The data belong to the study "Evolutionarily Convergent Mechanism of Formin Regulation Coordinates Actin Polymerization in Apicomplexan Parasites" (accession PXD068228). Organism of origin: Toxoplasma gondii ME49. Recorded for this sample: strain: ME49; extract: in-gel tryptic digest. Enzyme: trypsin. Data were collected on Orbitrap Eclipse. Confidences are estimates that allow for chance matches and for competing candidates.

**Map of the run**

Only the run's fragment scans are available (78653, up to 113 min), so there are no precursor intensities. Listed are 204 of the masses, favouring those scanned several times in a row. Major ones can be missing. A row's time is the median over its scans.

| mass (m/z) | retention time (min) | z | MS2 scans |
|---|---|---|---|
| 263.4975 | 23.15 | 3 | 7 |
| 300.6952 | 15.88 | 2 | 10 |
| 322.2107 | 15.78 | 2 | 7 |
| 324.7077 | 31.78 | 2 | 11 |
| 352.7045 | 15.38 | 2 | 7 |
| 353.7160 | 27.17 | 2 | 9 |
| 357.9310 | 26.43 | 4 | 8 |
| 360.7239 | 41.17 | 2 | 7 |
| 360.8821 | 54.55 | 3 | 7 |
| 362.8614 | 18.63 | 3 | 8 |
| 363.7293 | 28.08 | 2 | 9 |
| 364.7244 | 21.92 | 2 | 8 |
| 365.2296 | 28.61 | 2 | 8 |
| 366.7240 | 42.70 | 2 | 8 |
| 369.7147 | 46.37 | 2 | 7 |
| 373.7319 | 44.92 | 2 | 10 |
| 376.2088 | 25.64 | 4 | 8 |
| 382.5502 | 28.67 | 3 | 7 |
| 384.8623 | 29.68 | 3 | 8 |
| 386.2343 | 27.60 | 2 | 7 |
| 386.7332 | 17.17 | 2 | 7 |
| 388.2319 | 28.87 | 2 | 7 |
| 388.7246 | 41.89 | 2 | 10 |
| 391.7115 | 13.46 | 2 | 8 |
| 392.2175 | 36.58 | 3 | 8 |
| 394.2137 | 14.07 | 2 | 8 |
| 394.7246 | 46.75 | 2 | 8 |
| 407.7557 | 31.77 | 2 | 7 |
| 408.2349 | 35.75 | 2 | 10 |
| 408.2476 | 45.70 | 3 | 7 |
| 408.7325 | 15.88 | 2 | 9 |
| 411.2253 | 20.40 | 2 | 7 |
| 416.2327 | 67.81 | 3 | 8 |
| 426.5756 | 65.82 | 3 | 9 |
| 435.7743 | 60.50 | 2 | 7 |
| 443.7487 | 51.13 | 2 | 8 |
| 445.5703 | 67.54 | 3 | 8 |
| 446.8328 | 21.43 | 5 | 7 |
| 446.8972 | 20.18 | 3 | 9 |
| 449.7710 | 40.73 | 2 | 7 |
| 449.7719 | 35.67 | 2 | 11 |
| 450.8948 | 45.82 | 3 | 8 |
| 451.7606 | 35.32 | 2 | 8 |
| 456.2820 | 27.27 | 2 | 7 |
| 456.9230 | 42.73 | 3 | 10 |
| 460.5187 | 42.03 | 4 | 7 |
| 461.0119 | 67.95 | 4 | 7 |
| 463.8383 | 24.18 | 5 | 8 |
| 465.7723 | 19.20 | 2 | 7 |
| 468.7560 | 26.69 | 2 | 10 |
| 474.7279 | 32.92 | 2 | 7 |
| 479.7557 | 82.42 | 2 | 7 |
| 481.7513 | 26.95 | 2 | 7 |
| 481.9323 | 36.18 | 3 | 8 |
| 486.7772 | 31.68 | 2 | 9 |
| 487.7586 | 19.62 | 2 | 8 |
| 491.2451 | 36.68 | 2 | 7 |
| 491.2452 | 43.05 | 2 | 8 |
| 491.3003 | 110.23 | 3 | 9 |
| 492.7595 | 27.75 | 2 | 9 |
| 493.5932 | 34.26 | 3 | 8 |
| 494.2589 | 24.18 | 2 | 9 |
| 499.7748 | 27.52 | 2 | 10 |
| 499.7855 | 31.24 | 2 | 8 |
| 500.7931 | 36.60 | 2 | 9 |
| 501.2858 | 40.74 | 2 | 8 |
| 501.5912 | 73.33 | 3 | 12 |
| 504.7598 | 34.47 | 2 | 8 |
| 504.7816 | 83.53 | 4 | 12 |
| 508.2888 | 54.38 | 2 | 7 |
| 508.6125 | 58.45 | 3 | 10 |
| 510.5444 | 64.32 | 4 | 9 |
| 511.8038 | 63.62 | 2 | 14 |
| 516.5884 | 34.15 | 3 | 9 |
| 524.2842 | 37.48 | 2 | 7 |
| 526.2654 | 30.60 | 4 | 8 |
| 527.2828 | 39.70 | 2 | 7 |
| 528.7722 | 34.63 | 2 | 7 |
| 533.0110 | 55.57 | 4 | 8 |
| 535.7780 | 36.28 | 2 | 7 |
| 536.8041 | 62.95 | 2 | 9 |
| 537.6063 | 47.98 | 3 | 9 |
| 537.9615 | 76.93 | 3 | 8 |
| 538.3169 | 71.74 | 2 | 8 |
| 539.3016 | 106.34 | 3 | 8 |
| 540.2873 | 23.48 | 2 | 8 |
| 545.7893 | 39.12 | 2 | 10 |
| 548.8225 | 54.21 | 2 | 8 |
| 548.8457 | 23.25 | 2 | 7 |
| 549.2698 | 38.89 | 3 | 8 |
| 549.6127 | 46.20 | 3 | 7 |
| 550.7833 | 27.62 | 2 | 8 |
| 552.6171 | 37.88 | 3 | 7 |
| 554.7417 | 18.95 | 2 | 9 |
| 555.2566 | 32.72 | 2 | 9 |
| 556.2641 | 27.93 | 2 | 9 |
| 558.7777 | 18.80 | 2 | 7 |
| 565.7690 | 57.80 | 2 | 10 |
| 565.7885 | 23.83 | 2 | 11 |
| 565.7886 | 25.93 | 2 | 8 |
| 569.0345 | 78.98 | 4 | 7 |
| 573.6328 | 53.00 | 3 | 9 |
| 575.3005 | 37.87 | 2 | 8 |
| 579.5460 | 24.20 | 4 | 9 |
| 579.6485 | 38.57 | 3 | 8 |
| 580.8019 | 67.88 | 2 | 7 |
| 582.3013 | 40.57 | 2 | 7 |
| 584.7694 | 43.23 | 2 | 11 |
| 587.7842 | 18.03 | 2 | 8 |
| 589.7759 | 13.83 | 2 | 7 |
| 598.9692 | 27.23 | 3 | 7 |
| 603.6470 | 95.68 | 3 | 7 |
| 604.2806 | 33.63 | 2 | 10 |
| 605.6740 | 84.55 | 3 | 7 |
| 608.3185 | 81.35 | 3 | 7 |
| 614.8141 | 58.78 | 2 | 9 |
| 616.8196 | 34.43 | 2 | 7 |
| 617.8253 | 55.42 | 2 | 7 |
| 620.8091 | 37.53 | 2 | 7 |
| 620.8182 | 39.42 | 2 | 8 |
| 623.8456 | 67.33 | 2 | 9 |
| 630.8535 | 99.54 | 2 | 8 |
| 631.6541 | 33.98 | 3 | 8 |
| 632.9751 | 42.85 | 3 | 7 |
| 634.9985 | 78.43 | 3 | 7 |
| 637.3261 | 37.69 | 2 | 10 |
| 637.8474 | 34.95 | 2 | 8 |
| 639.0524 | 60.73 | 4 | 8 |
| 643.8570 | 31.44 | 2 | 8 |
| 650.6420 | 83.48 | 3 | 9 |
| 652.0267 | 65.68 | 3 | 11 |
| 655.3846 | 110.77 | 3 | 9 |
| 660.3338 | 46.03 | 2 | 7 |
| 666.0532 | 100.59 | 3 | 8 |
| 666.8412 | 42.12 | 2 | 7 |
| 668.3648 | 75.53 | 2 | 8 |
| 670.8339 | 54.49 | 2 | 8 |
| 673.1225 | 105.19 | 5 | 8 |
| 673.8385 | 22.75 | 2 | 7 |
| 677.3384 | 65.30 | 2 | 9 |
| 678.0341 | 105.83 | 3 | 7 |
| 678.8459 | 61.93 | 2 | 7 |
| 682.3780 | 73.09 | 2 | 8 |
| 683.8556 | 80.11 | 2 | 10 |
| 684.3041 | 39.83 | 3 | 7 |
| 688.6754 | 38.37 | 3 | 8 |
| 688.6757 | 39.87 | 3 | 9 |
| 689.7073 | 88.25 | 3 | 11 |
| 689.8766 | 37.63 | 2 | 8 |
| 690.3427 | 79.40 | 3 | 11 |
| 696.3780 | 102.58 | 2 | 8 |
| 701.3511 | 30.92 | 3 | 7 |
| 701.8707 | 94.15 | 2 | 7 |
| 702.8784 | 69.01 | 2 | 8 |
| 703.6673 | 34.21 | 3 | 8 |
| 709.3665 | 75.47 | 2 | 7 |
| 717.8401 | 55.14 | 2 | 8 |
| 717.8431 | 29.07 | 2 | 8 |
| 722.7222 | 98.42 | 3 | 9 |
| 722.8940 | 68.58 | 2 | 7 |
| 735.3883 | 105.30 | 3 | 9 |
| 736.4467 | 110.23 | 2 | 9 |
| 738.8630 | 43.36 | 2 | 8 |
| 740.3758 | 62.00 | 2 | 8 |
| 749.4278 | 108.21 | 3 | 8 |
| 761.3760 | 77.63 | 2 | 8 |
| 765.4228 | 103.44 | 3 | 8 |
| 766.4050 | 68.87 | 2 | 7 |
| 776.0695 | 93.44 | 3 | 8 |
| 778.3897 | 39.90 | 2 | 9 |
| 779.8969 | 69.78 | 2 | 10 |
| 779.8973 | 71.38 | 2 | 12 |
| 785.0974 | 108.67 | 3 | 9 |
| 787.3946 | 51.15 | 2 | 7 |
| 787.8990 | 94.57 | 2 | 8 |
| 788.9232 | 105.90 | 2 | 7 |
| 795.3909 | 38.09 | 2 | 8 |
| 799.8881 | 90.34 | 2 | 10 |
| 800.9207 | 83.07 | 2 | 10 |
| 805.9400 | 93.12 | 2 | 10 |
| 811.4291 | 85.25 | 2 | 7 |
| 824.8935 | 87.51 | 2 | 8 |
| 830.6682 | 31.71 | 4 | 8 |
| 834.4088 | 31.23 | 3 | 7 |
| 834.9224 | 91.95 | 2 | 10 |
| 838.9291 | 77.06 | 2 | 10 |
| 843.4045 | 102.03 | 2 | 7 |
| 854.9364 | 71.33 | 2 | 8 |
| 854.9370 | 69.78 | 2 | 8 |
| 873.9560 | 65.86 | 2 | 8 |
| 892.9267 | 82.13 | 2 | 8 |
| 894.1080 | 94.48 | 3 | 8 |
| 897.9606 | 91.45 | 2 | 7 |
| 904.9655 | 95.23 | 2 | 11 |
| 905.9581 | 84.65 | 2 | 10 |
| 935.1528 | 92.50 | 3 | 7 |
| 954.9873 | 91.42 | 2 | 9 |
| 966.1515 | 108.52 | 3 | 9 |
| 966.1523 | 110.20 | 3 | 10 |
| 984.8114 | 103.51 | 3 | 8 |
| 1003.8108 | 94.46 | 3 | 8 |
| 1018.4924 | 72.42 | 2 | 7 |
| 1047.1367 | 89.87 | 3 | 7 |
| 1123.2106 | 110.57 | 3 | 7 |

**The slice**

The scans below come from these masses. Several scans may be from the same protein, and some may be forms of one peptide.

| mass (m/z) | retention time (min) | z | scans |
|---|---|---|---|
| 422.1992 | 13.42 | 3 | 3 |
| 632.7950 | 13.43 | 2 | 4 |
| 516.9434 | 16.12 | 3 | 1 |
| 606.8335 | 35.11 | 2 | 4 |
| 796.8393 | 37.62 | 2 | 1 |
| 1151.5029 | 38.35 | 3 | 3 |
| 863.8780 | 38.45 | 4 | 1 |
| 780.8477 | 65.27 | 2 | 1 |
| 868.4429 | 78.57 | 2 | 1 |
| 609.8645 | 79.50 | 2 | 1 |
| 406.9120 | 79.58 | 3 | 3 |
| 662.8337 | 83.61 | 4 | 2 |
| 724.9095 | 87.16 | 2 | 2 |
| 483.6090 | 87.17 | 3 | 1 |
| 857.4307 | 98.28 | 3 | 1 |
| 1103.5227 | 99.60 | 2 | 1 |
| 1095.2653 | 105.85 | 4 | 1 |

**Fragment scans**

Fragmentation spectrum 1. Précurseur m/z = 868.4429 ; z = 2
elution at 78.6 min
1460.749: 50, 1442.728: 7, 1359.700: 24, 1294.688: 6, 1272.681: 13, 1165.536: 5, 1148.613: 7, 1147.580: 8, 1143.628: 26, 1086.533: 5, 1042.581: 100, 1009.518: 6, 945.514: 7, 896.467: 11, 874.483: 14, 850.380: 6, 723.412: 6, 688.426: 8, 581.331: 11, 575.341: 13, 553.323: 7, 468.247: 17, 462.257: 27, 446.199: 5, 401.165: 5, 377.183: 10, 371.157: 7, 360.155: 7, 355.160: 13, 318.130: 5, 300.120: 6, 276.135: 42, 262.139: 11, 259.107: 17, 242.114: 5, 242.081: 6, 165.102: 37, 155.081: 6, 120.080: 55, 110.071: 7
Labelled peaks:
immonium F	120.080
b2-NH3	259.107
y2	262.139
b2	276.135
int TSE-H2O	300.120
int TSE	318.130
int PAGE	355.160
b3-NH3	360.155
b3	377.183
b4-H2O	446.199
y4	462.257
int PAGEL	468.247
y5	575.341
int PAGELI	581.331
y6	688.426
y8	874.483
y10	1042.581
y11	1143.628
y12	1272.681
y13	1359.700
y14-H2O	1442.728
y14	1460.749
Ranking:
1. FQTSETPAGELISLDK (prob. 0.99)
Source protein: Heat shock protein 75, putative (TGME49_292920, A0A125YFW3)

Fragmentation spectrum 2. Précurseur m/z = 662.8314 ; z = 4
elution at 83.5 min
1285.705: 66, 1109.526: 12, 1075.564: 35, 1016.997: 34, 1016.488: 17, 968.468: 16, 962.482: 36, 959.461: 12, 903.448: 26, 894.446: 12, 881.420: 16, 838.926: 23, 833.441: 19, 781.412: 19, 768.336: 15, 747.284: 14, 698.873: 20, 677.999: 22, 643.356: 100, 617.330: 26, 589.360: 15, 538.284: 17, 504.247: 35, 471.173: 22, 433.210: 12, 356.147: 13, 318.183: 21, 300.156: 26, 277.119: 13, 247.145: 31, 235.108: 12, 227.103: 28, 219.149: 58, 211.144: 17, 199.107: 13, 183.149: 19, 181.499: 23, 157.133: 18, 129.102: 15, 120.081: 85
Labelled peaks:
immonium F	120.081
y1-H2O	129.102
int PL-CO	183.149
int PE-CO	199.107
int PL	211.144
a2	219.149
int PE	227.103
b2	247.145
int FE	277.119
int AID	300.156
b3	318.183
int PEE	356.147
int PEED	471.173
y9++	538.284
b6	617.330
y11++	643.356
y17+++	677.999
y12-H2O++	698.873
int PEEDFE	747.284
y13++	781.412
y7	833.441
y14++	838.926
y15-H2O++	894.446
y15++	903.448
y16-NH3++	959.461
y8	962.482
y17++	1016.488
y17++ M+1	1016.997
y9	1075.564
y19++	1109.526
y11	1285.705
Ranking:
1. FVAIDAPEEDFEPLLEEDKEGKK (prob. 0.99)
Source protein: Heat shock protein 75, putative (TGME49_292920, A0A125YFW3)

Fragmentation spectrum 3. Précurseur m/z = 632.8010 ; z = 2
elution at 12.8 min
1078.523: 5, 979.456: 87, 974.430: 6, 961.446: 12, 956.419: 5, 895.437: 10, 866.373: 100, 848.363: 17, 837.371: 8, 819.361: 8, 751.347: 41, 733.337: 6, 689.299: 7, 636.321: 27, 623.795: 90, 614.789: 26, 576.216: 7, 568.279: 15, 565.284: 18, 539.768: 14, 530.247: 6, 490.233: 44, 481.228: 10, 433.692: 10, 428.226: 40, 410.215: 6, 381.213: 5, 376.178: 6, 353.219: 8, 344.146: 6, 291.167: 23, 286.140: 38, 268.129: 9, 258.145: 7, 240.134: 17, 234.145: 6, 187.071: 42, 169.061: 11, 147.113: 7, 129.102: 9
Labelled peaks:
y1-H2O	129.102
y1	147.113
b2-H2O	169.061
b2	187.071
y2	234.145
a3	258.145
b3-H2O	268.129
b3	286.140
y3	291.167
int LDD	344.146
y7++	376.178
b4-H2O	381.213
y4-H2O	410.215
y4	428.226
y8++	433.692
y9-H2O++	481.228
y9++	490.233
y10++	539.768
y5	565.284
y11++	568.279
parent-H2O++	623.795
y6	636.321
y7-H2O	733.337
y7	751.347
b8-H2O	819.361
b8	837.371
y8-H2O	848.363
y8	866.373
b9-H2O	956.419
y9-H2O	961.446
b9	974.430
y9	979.456
y10	1078.523
Ranking:
1. EGVLDDAHHGSK (prob. 0.99)
Source protein: Heat shock protein 75, putative (TGME49_292920, A0A125YFW3)

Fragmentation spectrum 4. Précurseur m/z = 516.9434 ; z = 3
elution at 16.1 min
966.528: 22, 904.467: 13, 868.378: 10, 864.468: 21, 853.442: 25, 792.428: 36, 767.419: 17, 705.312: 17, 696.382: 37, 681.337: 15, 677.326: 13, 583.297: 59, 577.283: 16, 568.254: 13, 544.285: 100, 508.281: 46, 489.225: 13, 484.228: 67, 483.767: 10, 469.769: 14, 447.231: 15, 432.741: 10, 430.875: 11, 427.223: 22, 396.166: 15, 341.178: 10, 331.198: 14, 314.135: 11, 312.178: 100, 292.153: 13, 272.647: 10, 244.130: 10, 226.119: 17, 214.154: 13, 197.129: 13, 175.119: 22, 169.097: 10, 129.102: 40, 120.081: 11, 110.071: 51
Labelled peaks:
immonium H	110.071
int PA	169.097
y1	175.119
b2-H2O	226.119
b2	244.130
y5++	292.153
y2	312.178
int PDT	314.135
b8++	427.223
y8++	432.741
b9++	483.767
y4	484.228
y5	583.297
y6	696.382
y7	767.419
b8	853.442
y8	864.468
b9	966.528
Ranking:
1. DKKPDTPALVGDHR (prob. 0.98)
Source protein: Heat shock protein 75, putative (TGME49_292920, A0A125YFW3)

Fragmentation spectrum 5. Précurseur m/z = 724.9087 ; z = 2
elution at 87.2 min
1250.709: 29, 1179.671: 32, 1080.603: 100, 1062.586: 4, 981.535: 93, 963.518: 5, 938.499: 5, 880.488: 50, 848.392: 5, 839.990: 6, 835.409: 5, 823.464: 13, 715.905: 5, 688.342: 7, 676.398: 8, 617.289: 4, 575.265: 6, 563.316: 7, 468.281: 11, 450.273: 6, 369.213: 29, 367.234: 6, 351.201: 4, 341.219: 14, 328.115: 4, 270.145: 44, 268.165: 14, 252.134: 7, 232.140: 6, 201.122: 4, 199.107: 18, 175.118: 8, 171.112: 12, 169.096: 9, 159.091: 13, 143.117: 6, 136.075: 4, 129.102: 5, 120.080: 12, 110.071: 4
Labelled peaks:
immonium F	120.080
int PA	169.096
a2	171.112
y1	175.118
b2	199.107
int VT	201.122
b3-H2O	252.134
int PAV	268.165
b3	270.145
a4	341.219
b4-H2O	351.201
int PAVV	367.234
b4	369.213
b5-H2O	450.273
b5	468.281
y5	563.316
y6	676.398
parent-H2O++	715.905
y7	823.464
y8	880.488
y9-H2O	963.518
y9	981.535
y10-H2O	1062.586
y10	1080.603
y11	1179.671
y12	1250.709
Ranking:
1. TPAVVTGFLSSTLR (prob. 0.99)
Source protein: Heat shock protein 75, putative (TGME49_292920, A0A125YFW3)

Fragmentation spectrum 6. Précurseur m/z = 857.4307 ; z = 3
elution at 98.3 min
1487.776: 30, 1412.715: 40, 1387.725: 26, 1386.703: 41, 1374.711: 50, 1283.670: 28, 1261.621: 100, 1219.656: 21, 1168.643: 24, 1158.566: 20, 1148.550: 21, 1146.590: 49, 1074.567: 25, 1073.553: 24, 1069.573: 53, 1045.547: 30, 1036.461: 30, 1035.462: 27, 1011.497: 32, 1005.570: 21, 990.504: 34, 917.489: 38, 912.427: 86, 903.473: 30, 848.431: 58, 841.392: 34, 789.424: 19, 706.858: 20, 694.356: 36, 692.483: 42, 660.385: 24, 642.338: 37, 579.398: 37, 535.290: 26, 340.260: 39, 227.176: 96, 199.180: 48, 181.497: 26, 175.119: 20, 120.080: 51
Labelled peaks:
immonium F	120.080
int LLL	340.260
b9++	535.290
b5	579.398
b11++	642.338
b6	692.483
y6	694.356
b12++	706.858
y7	841.392
y8-CH4SO	848.431
y8	912.427
b9-CH4SO	1005.570
y9	1011.497
b9	1069.573
y10	1158.566
b10	1168.643
b11	1283.670
b12	1412.715
Ranking:
1. RPVLLLM[Oxidation]DDVDEFVAM[Oxidation]NAQSFK (prob. 0.90)
Source protein: Heat shock protein 75, putative (TGME49_292920, A0A125YFW3)

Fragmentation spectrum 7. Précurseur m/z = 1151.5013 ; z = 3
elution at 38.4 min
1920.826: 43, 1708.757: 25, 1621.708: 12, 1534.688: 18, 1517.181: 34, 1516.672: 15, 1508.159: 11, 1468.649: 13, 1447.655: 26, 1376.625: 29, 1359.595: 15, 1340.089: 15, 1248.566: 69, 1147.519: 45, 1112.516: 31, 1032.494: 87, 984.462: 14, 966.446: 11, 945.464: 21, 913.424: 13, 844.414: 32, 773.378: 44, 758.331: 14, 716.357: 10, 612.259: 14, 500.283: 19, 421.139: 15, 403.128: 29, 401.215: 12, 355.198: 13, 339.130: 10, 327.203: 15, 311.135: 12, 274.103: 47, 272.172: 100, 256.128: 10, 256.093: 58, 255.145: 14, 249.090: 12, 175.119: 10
Labelled peaks:
y1	175.119
int TM[Oxidation]	249.090
y2-NH3	255.145
b3-H2O	256.093
int PTG	256.128
y2	272.172
b3	274.103
int PTGV	355.198
y3	401.215
b4-H2O	403.128
b4	421.139
y4	500.283
b7-CH4SO	612.259
y6	716.357
y7	773.378
y8	844.414
y9	945.464
y10	1032.494
y11	1147.519
y12	1248.566
y13-NH3	1359.595
y13	1376.625
y14	1447.655
b15-CH4SO	1468.649
y30-NH3++	1508.159
y30++	1516.672
y30++ M+1	1517.181
y15	1534.688
y16	1621.708
y17	1708.757
y19	1920.826
Ranking:
1. GDTM[Oxidation]PTGVAEDDKAQPDSSSAQTDSTAGSEVEPR (prob. 0.99)
Source protein: Heat shock protein 75, putative (TGME49_292920, A0A125YFW3)

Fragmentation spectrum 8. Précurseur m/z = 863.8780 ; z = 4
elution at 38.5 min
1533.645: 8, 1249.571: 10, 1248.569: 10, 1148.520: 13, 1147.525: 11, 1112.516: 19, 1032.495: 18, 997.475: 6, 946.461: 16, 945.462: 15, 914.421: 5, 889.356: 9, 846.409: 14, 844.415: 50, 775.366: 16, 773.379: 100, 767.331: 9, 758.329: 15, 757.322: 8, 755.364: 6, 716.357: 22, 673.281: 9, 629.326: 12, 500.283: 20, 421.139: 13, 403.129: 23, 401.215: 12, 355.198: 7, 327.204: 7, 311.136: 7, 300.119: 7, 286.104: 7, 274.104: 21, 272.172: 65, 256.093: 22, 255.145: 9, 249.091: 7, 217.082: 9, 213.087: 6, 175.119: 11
Same neutral mass as scan 7, in a different charge state and at about the same time. Shared peaks include that scan's y4, y6, y7, y8, y9, y10, y11 and y12.
Labelled peaks:
y1	175.119
int PD	213.087
int DT	217.082
int TM[Oxidation]	249.091
y2-NH3	255.145
b3-H2O	256.093
y2	272.172
b3	274.104
int PDS	300.119
int PTGV	355.198
y3	401.215
b4-H2O	403.129
b4	421.139
y4	500.283
y5	629.326
y6	716.357
y7-H2O	755.364
b8-H2O	757.322
y7	773.379
y8	844.415
y9	945.462
y9 M+1	946.461
y10	1032.495
y11	1147.525
y11 M+1	1148.520
y12	1248.569
y12 M+1	1249.571
Ranking:
1. GDTM[Oxidation]PTGVAEDDKAQPDSSSAQTDSTAGSEVEPR (prob. 0.90)
Source protein: Heat shock protein 75, putative (TGME49_292920, A0A125YFW3)

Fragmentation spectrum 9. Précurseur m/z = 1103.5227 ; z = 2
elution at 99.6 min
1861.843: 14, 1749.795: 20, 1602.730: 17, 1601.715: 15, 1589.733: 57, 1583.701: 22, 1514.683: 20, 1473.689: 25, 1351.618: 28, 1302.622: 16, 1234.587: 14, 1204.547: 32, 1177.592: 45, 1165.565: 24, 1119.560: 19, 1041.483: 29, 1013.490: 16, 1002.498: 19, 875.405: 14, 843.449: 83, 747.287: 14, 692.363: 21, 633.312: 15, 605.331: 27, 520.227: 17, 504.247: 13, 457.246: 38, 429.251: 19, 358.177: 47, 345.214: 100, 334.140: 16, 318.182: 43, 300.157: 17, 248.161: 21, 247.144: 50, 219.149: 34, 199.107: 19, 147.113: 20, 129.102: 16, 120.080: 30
Against scan 2, this peptide measures about 442.27 Da lighter. Recurring here: scan 2's b2 and b3. Shifted by that mass: scan 2's y8 to 520.227 (y4 here), y9 to 633.312 (y5 here), y11 to 843.449 (y7 here).
Labelled peaks:
immonium F	120.080
y1-H2O	129.102
y1	147.113
a2	219.149
b2	247.144
int AID	300.157
b3	318.182
y4	520.227
y5	633.312
int PEEDFE	747.287
y7	843.449
y9	1119.560
y13	1589.733
Ranking:
1. FVAIDAPEEDFEPLLEEDK (prob. 0.99)
Source protein: Heat shock protein 75, putative (TGME49_292920, A0A125YFW3)

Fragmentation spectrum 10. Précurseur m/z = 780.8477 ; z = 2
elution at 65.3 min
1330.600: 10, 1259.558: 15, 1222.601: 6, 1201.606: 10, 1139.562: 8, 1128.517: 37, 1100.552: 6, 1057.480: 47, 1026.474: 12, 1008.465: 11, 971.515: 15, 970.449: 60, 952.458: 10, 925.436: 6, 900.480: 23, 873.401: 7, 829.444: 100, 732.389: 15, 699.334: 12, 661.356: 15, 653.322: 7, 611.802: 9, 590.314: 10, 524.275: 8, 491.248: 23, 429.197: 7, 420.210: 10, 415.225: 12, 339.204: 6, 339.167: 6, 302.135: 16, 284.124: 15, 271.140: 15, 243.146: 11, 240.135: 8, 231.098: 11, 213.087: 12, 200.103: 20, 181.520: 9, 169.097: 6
Labelled peaks:
b2-H2O	213.087
b2	231.098
b3-H2O	284.124
b3	302.135
y6	873.401
y7	970.449
y8	1057.480
y9	1128.517
y10	1259.558
y11	1330.600
Ranking:
1. ETAMASPYMEQFR (prob. 0.99)
Source protein: Heat shock protein 75, putative (TGME49_292920, A0A125YFW3)
Likely interfering peptide: AGAAPTTEPETLTEAAPAAVAGSEK/3 at m/z 780.72, with b3 200.103, b4 271.140, y4 420.210, y5 491.248, y6 590.314, y7 661.356, b8 699.334, y8 732.389, y9 829.444, y10 900.480, y11 971.515, b11 1026.474, b12 1139.562, y13 1201.606

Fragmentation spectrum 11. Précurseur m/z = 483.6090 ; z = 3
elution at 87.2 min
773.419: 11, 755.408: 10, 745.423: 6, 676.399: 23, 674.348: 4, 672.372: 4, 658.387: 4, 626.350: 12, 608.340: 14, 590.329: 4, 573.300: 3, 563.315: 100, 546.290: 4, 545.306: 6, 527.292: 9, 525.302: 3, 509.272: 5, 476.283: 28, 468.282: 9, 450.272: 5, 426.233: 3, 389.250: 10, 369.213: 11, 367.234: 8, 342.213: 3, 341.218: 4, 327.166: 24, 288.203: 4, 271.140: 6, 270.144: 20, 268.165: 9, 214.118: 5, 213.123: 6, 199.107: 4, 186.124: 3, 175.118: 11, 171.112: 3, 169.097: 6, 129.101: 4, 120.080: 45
The same neutral mass as scan 5, in a different charge state and at about the same time. The peaks in common include that scan's b2, b3, b4, b5, y1, y5 and y6.
Labelled peaks:
immonium F	120.080
int PA	169.097
a2	171.112
y1	175.118
y3-H2O++	186.124
b2	199.107
int PAV	268.165
b3	270.144
y2	288.203
a4	341.218
int PAVV	367.234
b4	369.213
y3	389.250
b5-H2O	450.272
b5	468.282
y4	476.283
int PAVVTG	525.302
y5-H2O	545.306
y5-NH3	546.290
y5	563.315
b7-H2O	608.340
b7	626.350
y6-H2O	658.387
y6	676.399
a8	745.423
b8-H2O	755.408
b8	773.419
Ranking:
1. TPAVVTGFLSSTLR (prob. 0.99)
Source protein: Heat shock protein 75, putative (TGME49_292920, A0A125YFW3)

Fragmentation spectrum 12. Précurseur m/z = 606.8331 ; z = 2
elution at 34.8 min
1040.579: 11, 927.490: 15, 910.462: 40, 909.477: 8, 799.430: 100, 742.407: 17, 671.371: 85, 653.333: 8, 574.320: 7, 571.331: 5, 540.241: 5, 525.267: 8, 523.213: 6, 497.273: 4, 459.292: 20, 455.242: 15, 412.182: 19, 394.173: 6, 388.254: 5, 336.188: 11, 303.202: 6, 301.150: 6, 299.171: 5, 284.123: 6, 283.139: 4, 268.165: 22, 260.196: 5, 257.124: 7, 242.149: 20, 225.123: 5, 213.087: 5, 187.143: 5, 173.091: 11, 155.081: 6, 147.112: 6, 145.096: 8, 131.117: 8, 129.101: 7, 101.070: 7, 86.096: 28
Labelled peaks:
immonium L/I	86.096
immonium Q	101.070
y1-H2O	129.101
a2	145.096
y1	147.112
b2-H2O	155.081
b2	173.091
int PD	213.087
int LQ	242.149
int QGA	257.124
y2	260.196
b3-H2O	268.165
int APD	284.123
int LQG	299.171
y6++	336.188
y3	388.254
int PDAQ	412.182
y9-H2O++	455.242
y4	459.292
b6-NH3	525.267
y5	574.320
y6	671.371
y7	742.407
y8	799.430
y9-H2O	909.477
y9-NH3	910.462
y9	927.490
y10	1040.579
Ranking:
1. ATLQGAPDAQLK (prob. 0.99)
Source protein: Heat shock protein 75, putative (TGME49_292920, A0A125YFW3)

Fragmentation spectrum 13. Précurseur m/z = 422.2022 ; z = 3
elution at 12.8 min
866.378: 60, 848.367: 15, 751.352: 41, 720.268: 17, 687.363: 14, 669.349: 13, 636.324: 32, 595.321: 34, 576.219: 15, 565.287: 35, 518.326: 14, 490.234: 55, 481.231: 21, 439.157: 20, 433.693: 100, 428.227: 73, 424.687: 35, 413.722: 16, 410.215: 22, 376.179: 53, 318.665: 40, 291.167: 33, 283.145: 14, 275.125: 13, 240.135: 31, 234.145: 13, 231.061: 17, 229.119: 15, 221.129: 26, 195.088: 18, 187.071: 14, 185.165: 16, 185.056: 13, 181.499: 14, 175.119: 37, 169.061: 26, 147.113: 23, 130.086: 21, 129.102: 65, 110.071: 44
Same neutral mass as scan 3, in a different charge state and at about the same time. Recurring here: that scan's y4, y5, y6, y7, y7++, y8, y8++ and y9++.
Labelled peaks:
immonium H	110.071
y1-H2O	129.102
y1-NH3	130.086
y1	147.113
b2-H2O	169.061
b2	187.071
int HG	195.088
int LD	229.119
int DD	231.061
y2	234.145
int HH	275.125
y5++	283.145
y3	291.167
y6++	318.665
y7++	376.179
y4-H2O	410.215
y8-H2O++	424.687
y4	428.227
y8++	433.693
int DDAH	439.157
y9-H2O++	481.231
y9++	490.234
y5	565.287
y6	636.324
y7	751.352
y8-H2O	848.367
y8	866.378
Ranking:
1. EGVLDDAHHGSK (prob. 0.99)
Source protein: Heat shock protein 75, putative (TGME49_292920, A0A125YFW3)

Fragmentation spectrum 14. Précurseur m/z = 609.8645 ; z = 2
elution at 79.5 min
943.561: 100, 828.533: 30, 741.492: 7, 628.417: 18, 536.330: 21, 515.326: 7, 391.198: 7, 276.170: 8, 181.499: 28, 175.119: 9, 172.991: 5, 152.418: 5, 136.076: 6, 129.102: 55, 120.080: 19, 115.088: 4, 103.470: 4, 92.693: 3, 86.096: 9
Labelled peaks:
immonium L/I	86.096
immonium F	120.080
y1	175.119
b2	276.170
b3	391.198
y4	515.326
y9++	536.330
y5	628.417
y6	741.492
y7	828.533
y8	943.561
Ranking:
1. FKDSLLNLLR (prob. 0.99)
Source protein: Heat shock protein 75, putative (TGME49_292920, A0A125YFW3)

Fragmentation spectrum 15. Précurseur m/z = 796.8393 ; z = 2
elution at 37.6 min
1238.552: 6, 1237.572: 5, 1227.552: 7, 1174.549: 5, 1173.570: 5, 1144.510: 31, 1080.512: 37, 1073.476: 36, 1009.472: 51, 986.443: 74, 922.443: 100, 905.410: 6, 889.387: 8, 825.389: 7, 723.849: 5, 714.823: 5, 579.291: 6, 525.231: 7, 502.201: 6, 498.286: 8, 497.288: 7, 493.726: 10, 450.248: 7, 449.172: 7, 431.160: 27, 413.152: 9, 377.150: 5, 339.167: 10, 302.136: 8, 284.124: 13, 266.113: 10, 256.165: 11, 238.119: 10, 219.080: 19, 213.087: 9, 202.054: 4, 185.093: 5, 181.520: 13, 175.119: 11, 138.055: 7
Labelled peaks:
y1	175.119
int SP	185.093
b2-H2O	213.087
int AM[Oxidation]	219.080
b3-H2O	284.124
b3	302.136
int AM[Oxidation]AS	377.150
b4-H2O	431.160
b4	449.172
y3	450.248
y7++	493.726
b5-H2O	502.201
y4	579.291
y6-CH4SO	825.389
y6	889.387
y7-CH4SO	922.443
y7	986.443
y8-CH4SO	1009.472
y8	1073.476
y9-CH4SO	1080.512
y9	1144.510
y10-CH4SO	1227.552
Ranking:
1. ETAM[Oxidation]ASPYM[Oxidation]EQFR (prob. 0.99)
Source protein: Heat shock protein 75, putative (TGME49_292920, A0A125YFW3)

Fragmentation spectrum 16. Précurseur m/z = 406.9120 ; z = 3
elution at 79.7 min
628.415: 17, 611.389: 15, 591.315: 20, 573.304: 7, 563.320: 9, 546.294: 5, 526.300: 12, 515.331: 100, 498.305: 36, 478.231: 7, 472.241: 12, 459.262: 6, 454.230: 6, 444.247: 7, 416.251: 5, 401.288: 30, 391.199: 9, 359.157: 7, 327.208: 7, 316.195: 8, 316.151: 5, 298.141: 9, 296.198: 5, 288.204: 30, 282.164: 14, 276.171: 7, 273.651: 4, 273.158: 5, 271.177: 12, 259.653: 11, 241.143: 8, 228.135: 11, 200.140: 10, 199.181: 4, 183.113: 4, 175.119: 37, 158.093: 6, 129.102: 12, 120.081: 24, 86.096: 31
Same neutral mass as scan 14, at another charge and at about the same time. The peaks in common include that scan's b2, b3, y1, y4 and y5.
Labelled peaks:
immonium L/I	86.096
immonium F	120.081
y1-NH3	158.093
y1	175.119
int LN-CO	200.140
int LN	228.135
y2-NH3	271.177
b2	276.171
y2	288.204
int DSL-H2O	298.141
int DSL	316.151
b3	391.199
y3	401.288
int KDSL	444.247
b4	478.231
y4-NH3	498.305
y4	515.331
a5	563.320
b5-H2O	573.304
b5	591.315
y5-NH3	611.389
y5	628.415
Ranking:
1. FKDSLLNLLR (prob. 0.99)
Source protein: Heat shock protein 75, putative (TGME49_292920, A0A125YFW3)

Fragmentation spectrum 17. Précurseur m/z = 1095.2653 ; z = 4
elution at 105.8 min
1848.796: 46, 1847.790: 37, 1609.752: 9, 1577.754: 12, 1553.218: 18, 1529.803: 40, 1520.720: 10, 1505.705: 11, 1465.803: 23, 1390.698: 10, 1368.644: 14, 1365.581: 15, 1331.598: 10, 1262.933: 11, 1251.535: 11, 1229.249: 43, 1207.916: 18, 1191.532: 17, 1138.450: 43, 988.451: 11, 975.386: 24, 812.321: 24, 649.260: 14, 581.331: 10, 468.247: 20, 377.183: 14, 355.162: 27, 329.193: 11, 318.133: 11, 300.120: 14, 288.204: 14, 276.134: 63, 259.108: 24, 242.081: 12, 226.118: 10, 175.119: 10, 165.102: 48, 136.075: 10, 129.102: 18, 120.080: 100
Labelled peaks:
immonium F	120.080
immonium Y	136.075
y3++	165.102
y1	175.119
int PAG	226.118
b2-NH3	259.108
b2	276.134
int TSE-H2O	300.120
int TSE	318.133
y3	329.193
int PEQ	355.162
b3	377.183
int PAGEL	468.247
int PAGELI	581.331
y5	649.260
y6	812.321
y7	975.386
y15++	988.451
y8	1138.450
y9	1251.535
y10	1365.581
y14	1847.790
y14 M+1	1848.796
Ranking:
1. FQTSETPAGELISLDKYFEM[Oxidation]VKPEQQNIYYYC[Carbamidomethyl]C[Carbamidomethyl]PGR (prob. 0.90)
Source protein: Heat shock protein 75, putative (TGME49_292920, A0A125YFW3)

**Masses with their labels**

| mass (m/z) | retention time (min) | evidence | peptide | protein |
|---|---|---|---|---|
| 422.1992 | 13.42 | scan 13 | EGVLDDAHHGSK | Heat shock protein 75, putative (A0A125YFW3) |
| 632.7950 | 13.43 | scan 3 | EGVLDDAHHGSK | Heat shock protein 75, putative (A0A125YFW3) |
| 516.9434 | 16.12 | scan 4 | DKKPDTPALVGDHR | Heat shock protein 75, putative (A0A125YFW3) |
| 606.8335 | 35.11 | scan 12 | ATLQGAPDAQLK | Heat shock protein 75, putative (A0A125YFW3) |
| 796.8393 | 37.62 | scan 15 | ETAM[Oxidation]ASPYM[Oxidation]EQFR | Heat shock protein 75, putative (A0A125YFW3) |
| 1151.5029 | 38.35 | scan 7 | GDTM[Oxidation]PTGVAEDDKAQPDSSSAQTDSTAGSEVEPR | Heat shock protein 75, putative (A0A125YFW3) |
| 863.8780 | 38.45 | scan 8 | GDTM[Oxidation]PTGVAEDDKAQPDSSSAQTDSTAGSEVEPR | Heat shock protein 75, putative (A0A125YFW3) |
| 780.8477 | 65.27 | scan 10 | ETAMASPYMEQFR | Heat shock protein 75, putative (A0A125YFW3) |
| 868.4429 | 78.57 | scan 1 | FQTSETPAGELISLDK | Heat shock protein 75, putative (A0A125YFW3) |
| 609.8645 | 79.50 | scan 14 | FKDSLLNLLR | Heat shock protein 75, putative (A0A125YFW3) |
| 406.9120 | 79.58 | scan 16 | FKDSLLNLLR | Heat shock protein 75, putative (A0A125YFW3) |
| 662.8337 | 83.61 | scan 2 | FVAIDAPEEDFEPLLEEDKEGKK | Heat shock protein 75, putative (A0A125YFW3) |
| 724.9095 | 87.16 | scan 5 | TPAVVTGFLSSTLR | Heat shock protein 75, putative (A0A125YFW3) |
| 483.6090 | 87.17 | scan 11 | TPAVVTGFLSSTLR | Heat shock protein 75, putative (A0A125YFW3) |
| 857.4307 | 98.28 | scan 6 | RPVLLLM[Oxidation]DDVDEFVAM[Oxidation]NAQSFK | Heat shock protein 75, putative (A0A125YFW3) |
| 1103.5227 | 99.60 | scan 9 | FVAIDAPEEDFEPLLEEDK | Heat shock protein 75, putative (A0A125YFW3) |
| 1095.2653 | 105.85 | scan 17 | FQTSETPAGELISLDKYFEM[Oxidation]VKPEQQNIYYYC[Carbamidomethyl]C[Carbamidomethyl]PGR | Heat shock protein 75, putative (A0A125YFW3) |

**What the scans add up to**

- Scans 1, 2, 3, 4, 5, 6, 7, 8, 9, 10, 11, 12, 13, 14, 15, 16 and 17: 12 peptides of Heat shock protein 75, putative (TGME49_292920, A0A125YFW3). These scans cover residues 537-607, 611-632, 636-672, 699-712, 717-728 and 816-849 of its 861 residues.